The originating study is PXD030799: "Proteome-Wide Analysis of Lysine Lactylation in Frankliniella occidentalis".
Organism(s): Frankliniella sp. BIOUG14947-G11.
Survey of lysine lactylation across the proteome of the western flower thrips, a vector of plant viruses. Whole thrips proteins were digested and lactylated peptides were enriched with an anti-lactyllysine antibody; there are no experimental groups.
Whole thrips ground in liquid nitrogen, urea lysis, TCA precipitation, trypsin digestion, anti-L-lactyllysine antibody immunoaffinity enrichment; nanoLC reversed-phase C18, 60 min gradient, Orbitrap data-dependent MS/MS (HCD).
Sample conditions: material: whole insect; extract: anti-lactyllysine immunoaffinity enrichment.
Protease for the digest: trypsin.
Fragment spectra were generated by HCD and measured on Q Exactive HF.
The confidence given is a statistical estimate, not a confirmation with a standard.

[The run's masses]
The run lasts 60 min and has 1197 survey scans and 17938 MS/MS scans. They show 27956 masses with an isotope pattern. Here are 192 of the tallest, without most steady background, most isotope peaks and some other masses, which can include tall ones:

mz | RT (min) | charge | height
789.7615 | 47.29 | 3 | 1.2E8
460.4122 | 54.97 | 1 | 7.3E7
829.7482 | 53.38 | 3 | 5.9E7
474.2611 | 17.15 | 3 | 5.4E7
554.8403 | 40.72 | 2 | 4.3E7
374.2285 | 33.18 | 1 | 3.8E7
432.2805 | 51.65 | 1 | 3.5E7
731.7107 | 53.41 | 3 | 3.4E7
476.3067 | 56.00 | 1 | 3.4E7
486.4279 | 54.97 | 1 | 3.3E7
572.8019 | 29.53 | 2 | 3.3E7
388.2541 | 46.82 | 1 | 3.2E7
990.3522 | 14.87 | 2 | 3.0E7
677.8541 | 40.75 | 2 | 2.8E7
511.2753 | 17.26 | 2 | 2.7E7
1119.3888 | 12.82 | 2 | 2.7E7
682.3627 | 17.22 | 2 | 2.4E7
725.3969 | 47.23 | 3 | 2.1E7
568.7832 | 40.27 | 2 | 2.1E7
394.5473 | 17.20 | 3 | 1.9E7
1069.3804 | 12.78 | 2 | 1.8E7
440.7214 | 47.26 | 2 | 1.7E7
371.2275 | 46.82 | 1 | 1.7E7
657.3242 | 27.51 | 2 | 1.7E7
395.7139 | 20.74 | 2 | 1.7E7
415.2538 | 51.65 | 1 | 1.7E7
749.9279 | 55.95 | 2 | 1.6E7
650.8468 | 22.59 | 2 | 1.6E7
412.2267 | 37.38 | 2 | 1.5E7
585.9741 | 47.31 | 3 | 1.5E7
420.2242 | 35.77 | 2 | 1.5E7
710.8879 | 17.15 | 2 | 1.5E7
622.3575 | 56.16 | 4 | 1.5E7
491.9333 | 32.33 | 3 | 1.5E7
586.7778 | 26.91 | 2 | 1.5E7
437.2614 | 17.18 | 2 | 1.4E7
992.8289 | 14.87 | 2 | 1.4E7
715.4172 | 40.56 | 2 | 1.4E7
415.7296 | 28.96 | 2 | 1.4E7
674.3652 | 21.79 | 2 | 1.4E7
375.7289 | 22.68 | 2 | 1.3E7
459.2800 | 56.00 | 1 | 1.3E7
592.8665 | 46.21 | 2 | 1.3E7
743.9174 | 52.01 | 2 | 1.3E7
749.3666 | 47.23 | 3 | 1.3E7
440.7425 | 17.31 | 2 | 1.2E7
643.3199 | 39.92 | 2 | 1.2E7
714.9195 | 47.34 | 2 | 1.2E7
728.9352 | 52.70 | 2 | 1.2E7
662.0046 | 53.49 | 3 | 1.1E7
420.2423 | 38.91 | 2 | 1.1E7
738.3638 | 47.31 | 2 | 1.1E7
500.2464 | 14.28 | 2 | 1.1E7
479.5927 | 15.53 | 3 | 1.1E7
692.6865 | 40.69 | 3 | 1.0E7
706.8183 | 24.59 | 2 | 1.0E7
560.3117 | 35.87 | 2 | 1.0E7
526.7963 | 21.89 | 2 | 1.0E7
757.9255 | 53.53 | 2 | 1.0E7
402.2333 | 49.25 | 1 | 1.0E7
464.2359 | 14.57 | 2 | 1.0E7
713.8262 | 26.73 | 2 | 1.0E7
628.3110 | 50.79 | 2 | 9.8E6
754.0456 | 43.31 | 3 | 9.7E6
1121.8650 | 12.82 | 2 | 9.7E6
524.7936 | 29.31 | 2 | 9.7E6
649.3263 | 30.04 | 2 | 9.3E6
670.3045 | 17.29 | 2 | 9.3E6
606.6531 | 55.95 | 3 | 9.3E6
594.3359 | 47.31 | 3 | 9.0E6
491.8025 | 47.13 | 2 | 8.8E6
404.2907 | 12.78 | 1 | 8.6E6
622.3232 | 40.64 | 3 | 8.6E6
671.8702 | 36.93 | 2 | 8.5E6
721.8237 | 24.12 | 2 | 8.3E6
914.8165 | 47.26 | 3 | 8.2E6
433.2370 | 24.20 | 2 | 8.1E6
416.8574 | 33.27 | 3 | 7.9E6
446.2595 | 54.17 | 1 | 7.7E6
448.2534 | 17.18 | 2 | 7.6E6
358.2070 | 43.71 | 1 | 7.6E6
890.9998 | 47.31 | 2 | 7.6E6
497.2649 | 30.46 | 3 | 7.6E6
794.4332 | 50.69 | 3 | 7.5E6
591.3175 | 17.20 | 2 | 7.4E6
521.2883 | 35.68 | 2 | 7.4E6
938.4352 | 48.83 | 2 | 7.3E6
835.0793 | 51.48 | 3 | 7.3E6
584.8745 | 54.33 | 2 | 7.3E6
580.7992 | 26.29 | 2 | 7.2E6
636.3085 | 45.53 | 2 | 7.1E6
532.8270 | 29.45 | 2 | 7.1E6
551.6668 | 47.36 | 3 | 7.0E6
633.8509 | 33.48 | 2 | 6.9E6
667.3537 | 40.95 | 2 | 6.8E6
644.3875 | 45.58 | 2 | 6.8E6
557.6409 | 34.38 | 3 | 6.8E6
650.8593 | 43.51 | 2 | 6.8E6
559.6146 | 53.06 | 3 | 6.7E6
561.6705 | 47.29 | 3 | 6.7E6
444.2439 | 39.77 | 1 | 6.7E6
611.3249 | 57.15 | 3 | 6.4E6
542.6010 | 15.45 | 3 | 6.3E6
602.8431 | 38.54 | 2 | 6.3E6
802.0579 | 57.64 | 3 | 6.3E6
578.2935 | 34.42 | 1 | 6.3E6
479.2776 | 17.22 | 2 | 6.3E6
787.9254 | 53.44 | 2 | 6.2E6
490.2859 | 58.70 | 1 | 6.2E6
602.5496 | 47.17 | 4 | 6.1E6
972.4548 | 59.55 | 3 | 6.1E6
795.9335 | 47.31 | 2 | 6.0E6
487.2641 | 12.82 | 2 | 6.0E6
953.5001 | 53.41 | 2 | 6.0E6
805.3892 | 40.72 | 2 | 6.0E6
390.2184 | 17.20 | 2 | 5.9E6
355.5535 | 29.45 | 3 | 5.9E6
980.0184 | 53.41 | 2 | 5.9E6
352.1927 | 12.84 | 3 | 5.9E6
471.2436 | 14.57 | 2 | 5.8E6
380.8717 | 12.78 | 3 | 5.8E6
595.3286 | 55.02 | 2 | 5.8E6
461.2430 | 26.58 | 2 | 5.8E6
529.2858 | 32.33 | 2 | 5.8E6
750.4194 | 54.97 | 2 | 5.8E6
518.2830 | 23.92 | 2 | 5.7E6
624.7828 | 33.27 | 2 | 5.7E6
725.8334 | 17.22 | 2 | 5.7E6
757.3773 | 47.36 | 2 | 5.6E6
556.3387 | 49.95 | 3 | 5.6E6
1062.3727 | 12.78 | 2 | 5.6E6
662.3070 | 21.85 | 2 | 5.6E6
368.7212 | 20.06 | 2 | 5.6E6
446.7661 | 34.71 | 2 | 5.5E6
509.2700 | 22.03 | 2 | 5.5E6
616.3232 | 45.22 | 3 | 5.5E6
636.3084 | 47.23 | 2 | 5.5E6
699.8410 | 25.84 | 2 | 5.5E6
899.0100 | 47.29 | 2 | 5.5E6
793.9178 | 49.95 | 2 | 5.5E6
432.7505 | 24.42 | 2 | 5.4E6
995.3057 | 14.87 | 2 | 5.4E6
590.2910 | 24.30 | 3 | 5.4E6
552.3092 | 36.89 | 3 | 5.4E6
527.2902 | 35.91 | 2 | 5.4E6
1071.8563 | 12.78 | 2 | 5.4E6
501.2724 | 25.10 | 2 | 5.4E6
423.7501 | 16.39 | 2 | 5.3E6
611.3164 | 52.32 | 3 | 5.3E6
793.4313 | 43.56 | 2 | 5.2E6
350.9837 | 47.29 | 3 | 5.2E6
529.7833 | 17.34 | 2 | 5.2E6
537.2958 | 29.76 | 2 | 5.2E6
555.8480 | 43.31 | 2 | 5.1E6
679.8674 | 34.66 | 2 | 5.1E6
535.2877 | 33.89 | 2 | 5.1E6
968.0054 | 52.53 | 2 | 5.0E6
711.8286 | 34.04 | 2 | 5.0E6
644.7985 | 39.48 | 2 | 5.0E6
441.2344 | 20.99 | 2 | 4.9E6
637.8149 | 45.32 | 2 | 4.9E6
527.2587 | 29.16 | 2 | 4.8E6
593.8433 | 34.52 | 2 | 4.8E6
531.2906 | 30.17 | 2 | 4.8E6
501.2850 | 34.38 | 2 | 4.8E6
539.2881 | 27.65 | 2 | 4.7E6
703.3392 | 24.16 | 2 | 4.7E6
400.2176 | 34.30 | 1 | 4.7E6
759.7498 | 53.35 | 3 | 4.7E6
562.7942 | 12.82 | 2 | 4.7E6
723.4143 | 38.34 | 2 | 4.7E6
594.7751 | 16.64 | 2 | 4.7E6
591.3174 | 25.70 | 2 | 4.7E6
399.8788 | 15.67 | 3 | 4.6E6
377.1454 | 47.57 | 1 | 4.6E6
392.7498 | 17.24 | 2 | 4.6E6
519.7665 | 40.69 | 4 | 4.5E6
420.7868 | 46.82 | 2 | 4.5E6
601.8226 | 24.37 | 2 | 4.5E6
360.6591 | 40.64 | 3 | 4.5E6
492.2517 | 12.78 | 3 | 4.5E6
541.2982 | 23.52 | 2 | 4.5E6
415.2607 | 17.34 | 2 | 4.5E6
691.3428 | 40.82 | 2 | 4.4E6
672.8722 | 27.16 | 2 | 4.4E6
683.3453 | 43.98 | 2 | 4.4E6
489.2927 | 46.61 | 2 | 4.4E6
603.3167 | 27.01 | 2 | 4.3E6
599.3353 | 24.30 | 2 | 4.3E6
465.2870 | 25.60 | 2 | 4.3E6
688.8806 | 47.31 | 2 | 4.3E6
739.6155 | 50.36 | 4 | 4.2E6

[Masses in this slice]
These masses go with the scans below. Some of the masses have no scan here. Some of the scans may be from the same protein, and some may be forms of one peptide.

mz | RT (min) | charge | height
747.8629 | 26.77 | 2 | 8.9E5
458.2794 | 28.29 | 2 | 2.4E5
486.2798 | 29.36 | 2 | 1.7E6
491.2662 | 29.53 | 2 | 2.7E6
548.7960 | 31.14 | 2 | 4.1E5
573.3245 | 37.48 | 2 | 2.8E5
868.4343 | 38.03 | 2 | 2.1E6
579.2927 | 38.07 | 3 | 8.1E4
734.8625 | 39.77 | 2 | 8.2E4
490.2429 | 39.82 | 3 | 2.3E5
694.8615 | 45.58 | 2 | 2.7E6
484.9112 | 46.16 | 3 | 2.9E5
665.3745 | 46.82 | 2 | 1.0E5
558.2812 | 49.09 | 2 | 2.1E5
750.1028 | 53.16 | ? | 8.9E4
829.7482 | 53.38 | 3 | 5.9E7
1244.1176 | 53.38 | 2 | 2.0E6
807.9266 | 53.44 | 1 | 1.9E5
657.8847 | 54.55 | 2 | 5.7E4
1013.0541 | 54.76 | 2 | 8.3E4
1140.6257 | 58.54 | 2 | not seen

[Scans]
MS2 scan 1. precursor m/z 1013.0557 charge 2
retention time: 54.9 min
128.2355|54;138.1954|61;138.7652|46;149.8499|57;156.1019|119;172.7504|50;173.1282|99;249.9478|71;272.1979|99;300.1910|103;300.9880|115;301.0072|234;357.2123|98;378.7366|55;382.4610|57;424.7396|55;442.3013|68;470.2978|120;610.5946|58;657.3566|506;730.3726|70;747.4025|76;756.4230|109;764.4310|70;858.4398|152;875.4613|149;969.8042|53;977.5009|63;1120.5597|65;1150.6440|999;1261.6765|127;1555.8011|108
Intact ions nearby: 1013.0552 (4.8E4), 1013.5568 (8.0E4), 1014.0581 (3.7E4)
Proposed sequence: K[+72.0211]VGINYQPPTVVPGGDLAK [about even]
Protein: Tubulin alpha chain (LOC113209280, A0A6J1SNJ7, Frankliniella occidentalis), if the peptide is right
Peaks accounted for:
a1 173.1282
a2 272.1979
b2 300.1910
b3 357.2123
a4 442.3013
b4 470.2978
y7 657.3566
b6-17 730.3726
b6 747.4025
y8 756.4230
b7-17 858.4398
b7 875.4613
y12 1150.6440
y13-17 1261.6765
y15 1555.8011

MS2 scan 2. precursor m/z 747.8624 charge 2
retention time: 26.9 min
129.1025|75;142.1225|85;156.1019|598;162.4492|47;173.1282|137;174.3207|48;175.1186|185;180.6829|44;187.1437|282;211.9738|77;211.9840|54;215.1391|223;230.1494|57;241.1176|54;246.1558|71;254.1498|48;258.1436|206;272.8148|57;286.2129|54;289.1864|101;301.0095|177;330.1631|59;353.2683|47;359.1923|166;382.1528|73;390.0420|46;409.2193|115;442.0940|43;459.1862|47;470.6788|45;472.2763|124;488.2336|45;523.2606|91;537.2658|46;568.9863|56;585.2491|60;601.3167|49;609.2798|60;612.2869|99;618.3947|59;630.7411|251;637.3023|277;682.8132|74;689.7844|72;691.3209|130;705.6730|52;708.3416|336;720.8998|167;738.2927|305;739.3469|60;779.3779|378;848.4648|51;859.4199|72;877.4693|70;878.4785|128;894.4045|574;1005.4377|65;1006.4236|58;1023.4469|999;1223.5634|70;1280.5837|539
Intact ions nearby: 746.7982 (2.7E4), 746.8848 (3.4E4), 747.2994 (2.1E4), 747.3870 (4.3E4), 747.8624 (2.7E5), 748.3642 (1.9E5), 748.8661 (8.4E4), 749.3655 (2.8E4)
Proposed sequence: ITGK[+72.0211]EDAANNYAR [more likely than not] or LTGK[+72.0211]EDAANNYAR [less likely]
I/L variants: identical fragment masses.
Protein: Tubulin alpha chain (LOC113209280, A0A6J1SNJ7, Frankliniella occidentalis)
Peaks accounted for under the best match:
y1 175.1186
a2 187.1437
b2 215.1391
internal GK[+72.0211]-28 230.1494
y2 246.1558
b3-18 254.1498
internal GK[+72.0211] 258.1436
internal K[+72.0211]E 330.1631
internal TGK[+72.0211] 359.1923
y3 409.2193
b4 472.2763
internal TGK[+72.0211]E 488.2336
y4 523.2606
b5 601.3167
y10^2+ 612.2869
y5 637.3023
y12-17^2+ 682.8132
y12^2+ 691.3209
y6 708.3416
precursor-17^2+ 739.3469
y7 779.3779
y8 894.4045
y9-18 1005.4377
y9-17 1006.4236
y9 1023.4469
y10 1223.5634
y11 1280.5837

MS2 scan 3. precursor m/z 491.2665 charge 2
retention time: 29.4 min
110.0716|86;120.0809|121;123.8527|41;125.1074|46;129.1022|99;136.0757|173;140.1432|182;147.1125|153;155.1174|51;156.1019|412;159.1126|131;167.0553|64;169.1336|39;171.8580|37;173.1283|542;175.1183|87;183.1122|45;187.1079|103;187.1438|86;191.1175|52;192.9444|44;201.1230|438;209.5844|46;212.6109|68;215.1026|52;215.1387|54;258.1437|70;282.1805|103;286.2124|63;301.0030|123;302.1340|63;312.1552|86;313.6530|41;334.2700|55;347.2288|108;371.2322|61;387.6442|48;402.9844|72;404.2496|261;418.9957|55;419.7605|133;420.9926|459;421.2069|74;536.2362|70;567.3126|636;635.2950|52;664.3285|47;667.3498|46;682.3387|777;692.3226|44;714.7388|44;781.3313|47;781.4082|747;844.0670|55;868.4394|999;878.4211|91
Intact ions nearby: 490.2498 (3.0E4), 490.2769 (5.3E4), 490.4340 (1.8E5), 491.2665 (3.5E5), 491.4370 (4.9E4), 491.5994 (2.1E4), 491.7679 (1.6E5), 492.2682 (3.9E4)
Proposed sequence: LSVDYGK[+72.0211]K [highly likely]
Protein: Tubulin alpha chain (LOC113209280, A0A6J1SNJ7, Frankliniella occidentalis)
Peaks accounted for:
y1-18 129.1022
Imm-Y 136.0757
y1 147.1125
internal SV-28 159.1126
a2 173.1283
b2-18 183.1122
internal SV 187.1079
b2 201.1230
internal VD 215.1026
internal GK[+72.0211] 258.1437
b3-18 282.1805
internal SVD 302.1340
y2 347.2288
y3 404.2496
internal YGK[+72.0211] 421.2069
internal DYGK[+72.0211] 536.2362
y4 567.3126
y5-18 664.3285
y5 682.3387
y6 781.4082
y7 868.4394

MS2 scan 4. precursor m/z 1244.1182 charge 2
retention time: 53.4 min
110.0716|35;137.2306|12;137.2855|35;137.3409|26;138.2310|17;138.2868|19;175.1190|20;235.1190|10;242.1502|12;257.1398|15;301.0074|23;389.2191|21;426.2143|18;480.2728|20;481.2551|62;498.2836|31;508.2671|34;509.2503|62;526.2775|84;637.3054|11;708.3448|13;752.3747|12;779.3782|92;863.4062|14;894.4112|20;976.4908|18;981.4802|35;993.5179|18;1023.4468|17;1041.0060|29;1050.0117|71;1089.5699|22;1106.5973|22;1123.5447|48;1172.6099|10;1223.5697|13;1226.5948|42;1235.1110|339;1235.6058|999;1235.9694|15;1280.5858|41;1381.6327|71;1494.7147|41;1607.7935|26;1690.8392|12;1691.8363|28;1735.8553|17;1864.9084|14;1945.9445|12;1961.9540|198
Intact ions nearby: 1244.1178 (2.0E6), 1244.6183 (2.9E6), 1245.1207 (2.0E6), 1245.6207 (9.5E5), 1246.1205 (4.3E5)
Proposed sequence: QLFHPEQLITGK[+72.0211]EDAANNYAR [highly likely]
Protein: Tubulin alpha chain (LOC113209280, A0A6J1SNJ7, Frankliniella occidentalis)
Peaks accounted for:
Imm-H 110.0716
y1 175.1190
internal HP 235.1190
b2 242.1502
b3 389.2191
a4 498.2836
b4-18 508.2671
b4-17 509.2503
b4 526.2775
y5 637.3054
y6 708.3448
b6 752.3747
y7 779.3782
b7-17 863.4062
y8 894.4112
b8-17 976.4908
y17^2+ 981.4802
b8 993.5179
y9 1023.4468
y18-18^2+ 1041.0060
y18^2+ 1050.0117
b9-17 1089.5699
b9 1106.5973
y19^2+ 1123.5447
y10 1223.5697
precursor-18^2+ 1235.1110
precursor-17^2+ 1235.6058
y11 1280.5858
y12 1381.6327
y13 1494.7147
y14 1607.7935
b14-18 1690.8392
b14-17 1691.8363
y15 1735.8553
y16 1864.9084
y17 1961.9540

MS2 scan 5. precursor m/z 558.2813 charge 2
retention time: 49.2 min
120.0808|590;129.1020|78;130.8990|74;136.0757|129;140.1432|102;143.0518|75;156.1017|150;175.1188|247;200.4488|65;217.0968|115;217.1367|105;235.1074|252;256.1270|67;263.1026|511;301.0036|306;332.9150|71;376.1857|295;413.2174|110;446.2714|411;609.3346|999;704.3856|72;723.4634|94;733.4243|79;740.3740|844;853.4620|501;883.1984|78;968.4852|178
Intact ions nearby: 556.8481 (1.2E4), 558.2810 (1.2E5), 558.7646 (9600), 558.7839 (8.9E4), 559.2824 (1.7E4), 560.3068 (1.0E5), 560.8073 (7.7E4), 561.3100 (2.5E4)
Proposed sequence: FDLMYGK[+86.0368]R [highly likely]
Protein: a variant or close relative of Tubulin alpha chain (LOC113209280, A0A6J1SNJ7, Frankliniella occidentalis)
Peaks accounted for:
Imm-F 120.0808
Imm-Y 136.0757
y1 175.1188
a2 235.1074
b2 263.1026
b3 376.1857
y3 446.2714
y4 609.3346
y5 740.3740
y6 853.4620
y7 968.4852

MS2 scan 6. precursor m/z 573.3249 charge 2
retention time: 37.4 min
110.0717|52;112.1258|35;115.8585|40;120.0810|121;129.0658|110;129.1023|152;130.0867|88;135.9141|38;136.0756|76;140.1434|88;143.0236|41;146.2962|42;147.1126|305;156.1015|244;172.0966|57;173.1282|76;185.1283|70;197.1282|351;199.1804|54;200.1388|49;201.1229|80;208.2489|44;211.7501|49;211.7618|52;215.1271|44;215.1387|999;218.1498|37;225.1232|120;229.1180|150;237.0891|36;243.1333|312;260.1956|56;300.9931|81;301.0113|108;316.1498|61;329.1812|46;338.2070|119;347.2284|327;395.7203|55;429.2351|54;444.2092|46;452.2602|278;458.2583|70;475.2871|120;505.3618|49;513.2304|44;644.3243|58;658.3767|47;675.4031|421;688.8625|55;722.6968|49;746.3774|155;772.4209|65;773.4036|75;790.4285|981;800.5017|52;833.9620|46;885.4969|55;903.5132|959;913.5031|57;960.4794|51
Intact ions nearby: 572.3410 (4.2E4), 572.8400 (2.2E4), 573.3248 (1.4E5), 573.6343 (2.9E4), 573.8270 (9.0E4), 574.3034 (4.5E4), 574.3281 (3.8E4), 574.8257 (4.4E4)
Proposed sequence: EILDK[+72.0211]QSIK [highly likely]
Protein: Protein disulfide-isomerase (LOC113211070, A0A6J1SW56, Frankliniella occidentalis)
Peaks accounted for:
y1-18 129.1023
y1-17 130.0867
y1 147.1126
internal SI-28 173.1282
internal SI 201.1229
a2 215.1387
b2-18 225.1232
internal LD 229.1180
b2 243.1333
y2 260.1956
internal DK[+72.0211] 316.1498
internal K[+72.0211]Q 329.1812
y5^2+ 338.2070
y3 347.2284
y6^2+ 395.7203
internal LDK[+72.0211] 429.2351
internal DK[+72.0211]Q 444.2092
y7^2+ 452.2602
y4-17 458.2583
y4 475.2871
y5-17 658.3767
y5 675.4031
y6-18 772.4209
y6-17 773.4036
y6 790.4285
y7-18 885.4969
y7 903.5132

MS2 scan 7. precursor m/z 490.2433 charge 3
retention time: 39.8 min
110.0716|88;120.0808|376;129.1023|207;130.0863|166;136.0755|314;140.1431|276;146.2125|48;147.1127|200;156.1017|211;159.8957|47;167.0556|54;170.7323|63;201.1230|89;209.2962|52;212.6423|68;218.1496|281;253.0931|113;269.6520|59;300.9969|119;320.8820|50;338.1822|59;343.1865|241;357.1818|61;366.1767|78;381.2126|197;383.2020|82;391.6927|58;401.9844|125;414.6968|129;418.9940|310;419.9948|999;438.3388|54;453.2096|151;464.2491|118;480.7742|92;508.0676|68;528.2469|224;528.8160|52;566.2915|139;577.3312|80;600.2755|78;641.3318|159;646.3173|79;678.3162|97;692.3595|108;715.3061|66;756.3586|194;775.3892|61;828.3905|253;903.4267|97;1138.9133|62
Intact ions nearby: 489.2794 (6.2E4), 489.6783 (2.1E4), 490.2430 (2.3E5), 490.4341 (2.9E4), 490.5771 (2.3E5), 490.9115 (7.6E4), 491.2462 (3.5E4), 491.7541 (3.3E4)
Proposed sequence: LDHK[+72.0211]FDLM[+15.9949]YAK [highly likely]
Protein: Tubulin alpha chain (LOC113209280, A0A6J1SNJ7, Frankliniella occidentalis)
Peaks accounted for:
Imm-H 110.0716
Imm-F 120.0808
y1-18 129.1023
y1-17 130.0863
Imm-Y 136.0755
y1 147.1127
a2 201.1230
y2 218.1496
internal DH 253.0931
a3 338.1822
b5^2+ 357.1818
b3 366.1767
y3 381.2126
b6^2+ 414.6968
internal DHK[+72.0211] 453.2096
y4-64 464.2491
y4 528.2469
b4 566.2915
y5-64 577.3312
internal DHK[+72.0211]F 600.2755
y5 641.3318
y10-64^2+ 646.3173
y10^2+ 678.3162
y6-64 692.3595
y6 756.3586
b6 828.3905
y7 903.4267

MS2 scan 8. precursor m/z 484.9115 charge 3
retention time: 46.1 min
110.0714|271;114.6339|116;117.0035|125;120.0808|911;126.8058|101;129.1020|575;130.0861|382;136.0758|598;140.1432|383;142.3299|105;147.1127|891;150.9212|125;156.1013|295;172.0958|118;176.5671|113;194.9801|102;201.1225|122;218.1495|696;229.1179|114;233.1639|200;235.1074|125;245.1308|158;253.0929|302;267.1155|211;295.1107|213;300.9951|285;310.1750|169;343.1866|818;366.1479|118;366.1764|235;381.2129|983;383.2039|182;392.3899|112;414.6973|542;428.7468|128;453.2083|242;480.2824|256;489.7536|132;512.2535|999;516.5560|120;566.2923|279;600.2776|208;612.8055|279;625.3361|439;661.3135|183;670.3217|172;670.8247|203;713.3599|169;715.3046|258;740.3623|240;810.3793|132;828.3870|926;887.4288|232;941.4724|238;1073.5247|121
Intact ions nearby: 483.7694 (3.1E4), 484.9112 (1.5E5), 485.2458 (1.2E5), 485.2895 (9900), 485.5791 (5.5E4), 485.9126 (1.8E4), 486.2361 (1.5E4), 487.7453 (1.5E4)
Relative to scan 7, the neutral mass is about 16.00 Da lighter. Shared peaks include that scan's b3, b4, b6, b6^2+, y1, y2 and y3. Moved by the same mass, divided by the ion's charge: scan 7's y4 to 512.2535, y5 to 625.3361, y6 to 740.3623, y7 to 887.4288, y10^2+ to 670.3217.
Proposed sequence: LDHK[+72.0211]FDLMYAK [highly likely]
Protein: Tubulin alpha chain (LOC113209280, A0A6J1SNJ7, Frankliniella occidentalis)
Peaks accounted for:
Imm-H 110.0714
Imm-F 120.0808
y1-18 129.1020
y1-17 130.0861
Imm-Y 136.0758
y1 147.1127
a2 201.1225
y2 218.1495
b2 229.1179
internal YA 235.1074
internal LM 245.1308
internal DH 253.0929
internal MY-28 267.1155
internal MY 295.1107
internal MYA 366.1479
b3 366.1764
y3 381.2129
b6^2+ 414.6973
internal DHK[+72.0211] 453.2083
y4 512.2535
b4 566.2923
internal DHK[+72.0211]F 600.2776
y9^2+ 612.8055
y5 625.3361
y10-18^2+ 661.3135
y10^2+ 670.3217
y10^2+ iso1 670.8247
b5 713.3599
y6 740.3623
b6-18 810.3793
b6 828.3870
y7 887.4288
b7 941.4724

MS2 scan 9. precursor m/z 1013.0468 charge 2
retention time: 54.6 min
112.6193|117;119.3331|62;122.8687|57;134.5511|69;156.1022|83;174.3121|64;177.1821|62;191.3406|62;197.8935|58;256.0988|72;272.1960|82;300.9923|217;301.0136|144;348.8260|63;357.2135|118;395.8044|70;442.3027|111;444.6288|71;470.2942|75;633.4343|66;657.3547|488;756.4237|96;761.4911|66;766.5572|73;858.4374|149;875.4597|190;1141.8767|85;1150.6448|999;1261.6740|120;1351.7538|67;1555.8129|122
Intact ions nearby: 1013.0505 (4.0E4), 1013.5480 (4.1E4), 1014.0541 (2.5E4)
Proposed sequence: K[+72.0211]VGINYQPPTVVPGGDLAK [about even]
Protein: Tubulin alpha chain (LOC113209280, A0A6J1SNJ7, Frankliniella occidentalis), if the peptide is right
Peaks accounted for:
a2 272.1960
b3 357.2135
a4 442.3027
b4 470.2942
y7 657.3547
y8 756.4237
b7-17 858.4374
b7 875.4597
y12 1150.6448
y13-17 1261.6740
y15 1555.8129

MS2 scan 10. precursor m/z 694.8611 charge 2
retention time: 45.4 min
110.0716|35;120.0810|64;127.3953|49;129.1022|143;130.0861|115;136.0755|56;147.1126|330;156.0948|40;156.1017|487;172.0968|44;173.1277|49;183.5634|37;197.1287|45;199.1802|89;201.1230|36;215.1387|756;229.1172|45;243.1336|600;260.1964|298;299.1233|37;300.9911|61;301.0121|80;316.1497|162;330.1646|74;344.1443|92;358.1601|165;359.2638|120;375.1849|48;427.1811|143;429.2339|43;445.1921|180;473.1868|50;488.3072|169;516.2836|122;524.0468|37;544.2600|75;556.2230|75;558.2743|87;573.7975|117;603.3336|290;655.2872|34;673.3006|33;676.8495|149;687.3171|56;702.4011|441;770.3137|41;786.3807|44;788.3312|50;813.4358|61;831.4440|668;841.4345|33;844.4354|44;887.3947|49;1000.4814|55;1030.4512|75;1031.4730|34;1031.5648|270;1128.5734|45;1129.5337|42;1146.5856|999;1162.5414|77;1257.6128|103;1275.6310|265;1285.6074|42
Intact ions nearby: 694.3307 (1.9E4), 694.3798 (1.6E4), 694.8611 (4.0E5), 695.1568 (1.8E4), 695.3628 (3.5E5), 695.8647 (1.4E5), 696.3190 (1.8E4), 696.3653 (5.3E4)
Proposed sequence: LEDK[+72.0211]EVDEVLK [highly likely]
Protein: Myosin light chain alkali (LOC113218128, A0A6J1TKV3, Frankliniella occidentalis)
Peaks accounted for:
y1-18 129.1022
y1-17 130.0861
y1 147.1126
internal EV-28 201.1230
a2 215.1387
internal EV 229.1172
b2 243.1336
y2 260.1964
internal DK[+72.0211] 316.1497
a3 330.1646
internal EVD 344.1443
b3 358.1601
y3 359.2638
internal EDK[+72.0211]-18 427.1811
internal K[+72.0211]EV 429.2339
internal EDK[+72.0211] 445.1921
internal EVDE 473.1868
y4 488.3072
y8^2+ 516.2836
internal DK[+72.0211]EV 544.2600
b4 558.2743
y9^2+ 573.7975
y5 603.3336
b5 687.3171
y6 702.4011
b6 786.3807
y7-18 813.4358
y7 831.4440
b8 1030.4512
y8 1031.5648
y9-18 1128.5734
b9 1129.5337
y9 1146.5856
y10-18 1257.6128
y10 1275.6310

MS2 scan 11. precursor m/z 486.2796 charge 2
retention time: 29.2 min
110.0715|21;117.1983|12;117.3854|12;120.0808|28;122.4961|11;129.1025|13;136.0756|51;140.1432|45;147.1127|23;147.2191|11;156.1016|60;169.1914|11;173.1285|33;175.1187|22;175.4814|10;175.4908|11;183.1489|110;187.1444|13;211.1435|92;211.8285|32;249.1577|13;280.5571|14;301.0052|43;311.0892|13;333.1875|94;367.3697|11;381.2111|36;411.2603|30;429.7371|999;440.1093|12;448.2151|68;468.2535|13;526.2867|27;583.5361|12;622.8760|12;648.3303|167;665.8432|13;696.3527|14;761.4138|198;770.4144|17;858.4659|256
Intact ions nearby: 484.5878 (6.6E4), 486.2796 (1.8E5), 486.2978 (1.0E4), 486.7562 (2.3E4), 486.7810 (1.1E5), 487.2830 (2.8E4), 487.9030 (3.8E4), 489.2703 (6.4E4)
Proposed sequence: IPLK[+72.0211]DGTR [highly likely]
Protein: Myosin light chain alkali (LOC113218128, A0A6J1TKV3, Frankliniella occidentalis)
Peaks accounted for:
y1 175.1187
a2 183.1489
b2 211.1435
y3 333.1875
y6^2+ 381.2111
internal PLK[+72.0211] 411.2603
y7^2+ 429.7371
y4 448.2151
internal PLK[+72.0211]D 526.2867
y5 648.3303
y6 761.4138
y7 858.4659

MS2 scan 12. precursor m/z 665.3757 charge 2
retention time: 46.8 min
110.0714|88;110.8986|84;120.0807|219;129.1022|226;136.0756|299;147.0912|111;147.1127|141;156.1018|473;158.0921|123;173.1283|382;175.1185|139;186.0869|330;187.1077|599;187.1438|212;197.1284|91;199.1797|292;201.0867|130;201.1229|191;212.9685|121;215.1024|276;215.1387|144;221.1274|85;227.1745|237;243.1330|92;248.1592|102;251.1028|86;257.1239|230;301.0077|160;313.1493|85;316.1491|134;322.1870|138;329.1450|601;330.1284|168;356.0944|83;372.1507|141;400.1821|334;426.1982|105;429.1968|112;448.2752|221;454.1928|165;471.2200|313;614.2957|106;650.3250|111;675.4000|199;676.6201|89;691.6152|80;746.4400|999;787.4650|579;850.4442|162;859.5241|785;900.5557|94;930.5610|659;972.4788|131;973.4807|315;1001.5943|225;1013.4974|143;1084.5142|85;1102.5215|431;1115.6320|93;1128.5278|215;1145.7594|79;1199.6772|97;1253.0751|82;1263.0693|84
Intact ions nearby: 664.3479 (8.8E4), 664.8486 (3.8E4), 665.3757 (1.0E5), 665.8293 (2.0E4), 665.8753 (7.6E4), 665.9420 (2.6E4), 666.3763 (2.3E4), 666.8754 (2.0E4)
Proposed sequence: DVNAAIANIK[+72.0211]TK [highly likely]
Protein: a variant or close relative of Tubulin alpha chain (LOC113209280, A0A6J1SNJ7, Frankliniella occidentalis)
Peaks accounted for:
y1-18 129.1022
y1 147.1127
internal NA-28 158.0921
internal NA 186.0869
a2 187.1077
b2 215.1024
y2 248.1592
internal NAA 257.1239
b3 329.1450
b4 400.1821
y3 448.2752
b5-17 454.1928
b5 471.2200
y5 675.4000
y6 746.4400
y7 859.5241
y8 930.5610
y9 1001.5943
y10 1115.6320

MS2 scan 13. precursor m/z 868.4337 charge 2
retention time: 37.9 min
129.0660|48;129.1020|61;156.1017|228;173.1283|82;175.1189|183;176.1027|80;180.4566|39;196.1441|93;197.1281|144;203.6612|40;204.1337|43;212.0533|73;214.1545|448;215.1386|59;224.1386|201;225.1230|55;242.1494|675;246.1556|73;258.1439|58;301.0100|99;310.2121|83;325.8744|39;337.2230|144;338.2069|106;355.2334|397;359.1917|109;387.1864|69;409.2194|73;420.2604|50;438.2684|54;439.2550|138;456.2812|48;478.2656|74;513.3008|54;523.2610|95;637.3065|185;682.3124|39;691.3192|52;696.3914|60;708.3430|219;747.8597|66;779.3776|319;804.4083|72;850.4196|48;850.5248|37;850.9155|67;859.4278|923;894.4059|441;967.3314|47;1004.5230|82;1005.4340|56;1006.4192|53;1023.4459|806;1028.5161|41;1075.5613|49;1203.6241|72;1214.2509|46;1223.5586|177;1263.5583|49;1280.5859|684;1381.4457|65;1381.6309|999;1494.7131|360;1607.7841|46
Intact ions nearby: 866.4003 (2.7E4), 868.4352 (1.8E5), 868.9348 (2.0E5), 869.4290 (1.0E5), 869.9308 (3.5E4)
Compared with scan 4, this peptide measures about 751.37 Da lighter. Recurring here: scan 4's y7, y8, y9, y10, y11, y12, y13 and y14. Moved by the same mass, divided by the ion's charge: scan 4's b9 to 355.2334 (b3 here), y19^2+ to 747.8597 (y13^2+ here).
Proposed sequence: QLITGK[+72.0211]EDAANNYAR [highly likely]
Protein: Tubulin alpha chain (LOC113209280, A0A6J1SNJ7, Frankliniella occidentalis)
Peaks accounted for:
y1 175.1189
internal IT-18 197.1281
a2 214.1545
internal IT 215.1386
b2-18 224.1386
b2-17 225.1230
b2 242.1494
y2 246.1556
internal GK[+72.0211] 258.1439
b3-18 337.2230
b3-17 338.2069
b3 355.2334
internal TGK[+72.0211] 359.1917
internal GK[+72.0211]E 387.1864
y3 409.2194
b4-18 438.2684
b4-17 439.2550
b4 456.2812
b5 513.3008
y4 523.2610
y5 637.3065
y12-18^2+ 682.3124
y12^2+ 691.3192
b6-17 696.3914
y6 708.3430
y13^2+ 747.8597
y7 779.3776
y14^2+ 804.4083
precursor-18^2+ 859.4278
y8 894.4059
y9-18 1005.4340
y9-17 1006.4192
y9 1023.4459
b9 1028.5161
y10 1223.5586
y11-17 1263.5583
y11 1280.5859
y12 1381.6309
y13 1494.7131
y14 1607.7841

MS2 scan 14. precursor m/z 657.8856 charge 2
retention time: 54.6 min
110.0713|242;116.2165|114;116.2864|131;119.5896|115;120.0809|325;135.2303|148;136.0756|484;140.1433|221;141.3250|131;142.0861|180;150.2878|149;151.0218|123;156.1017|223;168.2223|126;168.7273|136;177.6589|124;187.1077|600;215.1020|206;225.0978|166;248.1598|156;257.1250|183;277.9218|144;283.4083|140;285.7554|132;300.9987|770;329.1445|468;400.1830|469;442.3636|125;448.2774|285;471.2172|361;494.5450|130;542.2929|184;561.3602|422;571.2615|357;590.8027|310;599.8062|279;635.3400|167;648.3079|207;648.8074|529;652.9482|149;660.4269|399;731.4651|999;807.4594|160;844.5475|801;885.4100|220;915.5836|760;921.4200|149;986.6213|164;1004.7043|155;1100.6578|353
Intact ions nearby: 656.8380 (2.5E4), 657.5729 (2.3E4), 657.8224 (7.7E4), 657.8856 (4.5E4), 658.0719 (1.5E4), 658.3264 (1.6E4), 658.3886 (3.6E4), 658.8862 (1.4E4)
Proposed sequence: DVNAAIAVIK[+72.0211]TK [highly likely]
Protein: a variant or close relative of Tubulin alpha chain (LOC113209280, A0A6J1SNJ7, Frankliniella occidentalis)
Peaks accounted for:
a2 187.1077
b2 215.1020
y2 248.1598
internal NAA 257.1250
b3 329.1445
b4 400.1830
y3 448.2774
b5 471.2172
y4 561.3602
y5 660.4269
y6 731.4651
y7 844.5475
y8 915.5836
y9 986.6213
y10 1100.6578

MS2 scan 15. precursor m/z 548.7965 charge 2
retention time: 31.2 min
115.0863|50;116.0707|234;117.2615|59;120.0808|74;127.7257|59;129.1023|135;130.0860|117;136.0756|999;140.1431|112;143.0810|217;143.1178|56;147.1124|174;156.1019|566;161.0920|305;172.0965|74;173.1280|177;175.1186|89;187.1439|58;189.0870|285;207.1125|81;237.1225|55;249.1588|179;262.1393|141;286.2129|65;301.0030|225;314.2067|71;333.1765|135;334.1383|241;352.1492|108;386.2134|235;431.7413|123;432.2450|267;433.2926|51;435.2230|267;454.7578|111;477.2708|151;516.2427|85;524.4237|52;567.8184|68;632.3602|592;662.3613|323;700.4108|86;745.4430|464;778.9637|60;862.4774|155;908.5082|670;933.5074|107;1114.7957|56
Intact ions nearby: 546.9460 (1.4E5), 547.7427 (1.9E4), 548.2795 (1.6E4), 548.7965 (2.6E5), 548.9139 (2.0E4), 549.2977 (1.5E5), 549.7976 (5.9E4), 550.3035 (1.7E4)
Proposed sequence: STYLK[+72.0211]VADK [highly likely]
Protein: Protein disulfide-isomerase (LOC113211070, A0A6J1SW56, Frankliniella occidentalis)
Peaks accounted for:
y1-18 129.1023
y1-17 130.0860
Imm-Y 136.0756
y1 147.1124
a2 161.0920
b2 189.0870
y2 262.1393
internal LK[+72.0211]-28 286.2129
internal LK[+72.0211] 314.2067
y3 333.1765
b3-18 334.1383
b3 352.1492
y4 432.2450
y7^2+ 454.7578
internal YLK[+72.0211] 477.2708
y5 632.3602
y6 745.4430
y7 908.5082

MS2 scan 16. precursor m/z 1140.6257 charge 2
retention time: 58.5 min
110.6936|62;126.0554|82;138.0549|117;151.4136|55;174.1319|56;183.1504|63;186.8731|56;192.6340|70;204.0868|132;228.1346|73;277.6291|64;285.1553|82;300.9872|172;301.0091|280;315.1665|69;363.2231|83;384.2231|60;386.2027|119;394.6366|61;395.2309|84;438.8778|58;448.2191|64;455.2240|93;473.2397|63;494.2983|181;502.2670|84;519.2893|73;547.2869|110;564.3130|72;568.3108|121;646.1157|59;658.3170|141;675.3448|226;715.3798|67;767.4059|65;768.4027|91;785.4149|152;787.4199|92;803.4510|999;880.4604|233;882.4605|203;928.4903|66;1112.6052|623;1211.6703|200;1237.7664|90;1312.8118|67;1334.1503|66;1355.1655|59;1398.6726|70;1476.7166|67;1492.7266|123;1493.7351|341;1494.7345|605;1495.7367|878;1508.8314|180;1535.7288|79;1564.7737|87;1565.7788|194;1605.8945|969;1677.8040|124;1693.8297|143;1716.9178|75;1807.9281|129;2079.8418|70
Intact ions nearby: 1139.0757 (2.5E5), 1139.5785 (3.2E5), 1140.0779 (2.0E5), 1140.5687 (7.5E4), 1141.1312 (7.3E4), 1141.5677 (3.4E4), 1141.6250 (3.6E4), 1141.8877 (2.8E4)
Proposed sequence: VGINYQPPTVVPGGDLAK[+72.0211]VQR [less likely]
Protein: Tubulin alpha chain (LOC113209280, A0A6J1SNJ7, Frankliniella occidentalis), if the peptide is right
Peaks accounted for:
internal IN 228.1346
internal GIN 285.1553
b4 384.2231
internal PPTV 395.2309
internal GINY 448.2191
internal PPTVV 494.2983
a5 519.2893
b5 547.2869
b6-17 658.3170
b6 675.3448
y15^2+ 803.4510
y10 1112.6052
y11 1211.6703
y14 1508.8314
y15 1605.8945
y16-17 1716.9178

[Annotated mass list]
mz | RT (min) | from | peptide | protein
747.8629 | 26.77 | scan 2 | ITGK[+72.0211]EDAANNYAR (I or L uncertain) | Tubulin alpha chain (A0A6J1SNJ7)
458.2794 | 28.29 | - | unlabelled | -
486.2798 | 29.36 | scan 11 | IPLK[+72.0211]DGTR | Myosin light chain alkali (A0A6J1TKV3)
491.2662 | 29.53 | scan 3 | LSVDYGK[+72.0211]K | Tubulin alpha chain (A0A6J1SNJ7)
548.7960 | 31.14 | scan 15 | STYLK[+72.0211]VADK | Protein disulfide-isomerase (A0A6J1SW56)
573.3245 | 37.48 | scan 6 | EILDK[+72.0211]QSIK | Protein disulfide-isomerase (A0A6J1SW56)
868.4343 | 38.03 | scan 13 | QLITGK[+72.0211]EDAANNYAR | Tubulin alpha chain (A0A6J1SNJ7)
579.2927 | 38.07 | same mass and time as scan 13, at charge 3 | QLITGK[+72.0211]EDAANNYAR | Tubulin alpha chain (A0A6J1SNJ7)
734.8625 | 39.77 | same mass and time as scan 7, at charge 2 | LDHK[+72.0211]FDLM[+15.9949]YAK | Tubulin alpha chain (A0A6J1SNJ7)
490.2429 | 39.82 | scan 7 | LDHK[+72.0211]FDLM[+15.9949]YAK | Tubulin alpha chain (A0A6J1SNJ7)
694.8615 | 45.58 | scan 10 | LEDK[+72.0211]EVDEVLK | Myosin light chain alkali (A0A6J1TKV3)
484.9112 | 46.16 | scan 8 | LDHK[+72.0211]FDLMYAK | Tubulin alpha chain (A0A6J1SNJ7)
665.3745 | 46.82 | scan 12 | DVNAAIANIK[+72.0211]TK | a variant or close relative of Tubulin alpha chain (A0A6J1SNJ7)
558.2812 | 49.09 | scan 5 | FDLMYGK[+86.0368]R | a variant or close relative of Tubulin alpha chain (A0A6J1SNJ7)
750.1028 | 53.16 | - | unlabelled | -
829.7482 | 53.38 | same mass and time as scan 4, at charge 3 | QLFHPEQLITGK[+72.0211]EDAANNYAR | Tubulin alpha chain (A0A6J1SNJ7)
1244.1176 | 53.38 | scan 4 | QLFHPEQLITGK[+72.0211]EDAANNYAR | Tubulin alpha chain (A0A6J1SNJ7)
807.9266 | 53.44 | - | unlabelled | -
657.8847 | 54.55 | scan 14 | DVNAAIAVIK[+72.0211]TK | a variant or close relative of Tubulin alpha chain (A0A6J1SNJ7)
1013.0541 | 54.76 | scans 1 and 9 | K[+72.0211]VGINYQPPTVVPGGDLAK (only a guess) | Tubulin alpha chain (A0A6J1SNJ7), if the peptide is right
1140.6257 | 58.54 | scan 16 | VGINYQPPTVVPGGDLAK[+72.0211]VQR (only a guess) | Tubulin alpha chain (A0A6J1SNJ7), if the peptide is right

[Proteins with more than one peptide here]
- Scans 2, 3, 4, 5, 7, 8, 12, 13 and 14: 8 peptides of Tubulin alpha chain (LOC113209280, A0A6J1SNJ7, Frankliniella occidentalis) or of its close relatives. Scans 1, 9 and 16 may belong here too.
- Scans 6 and 15: 2 peptides of Protein disulfide-isomerase (LOC113211070, A0A6J1SW56, Frankliniella occidentalis). These scans cover residues 166-174 and 188-196 of its 491 residues.
- Scans 10 and 11: 2 peptides of Myosin light chain alkali (LOC113218128, A0A6J1TKV3, Frankliniella occidentalis). These scans cover residues 118-128 and 153-160 of its 165 residues.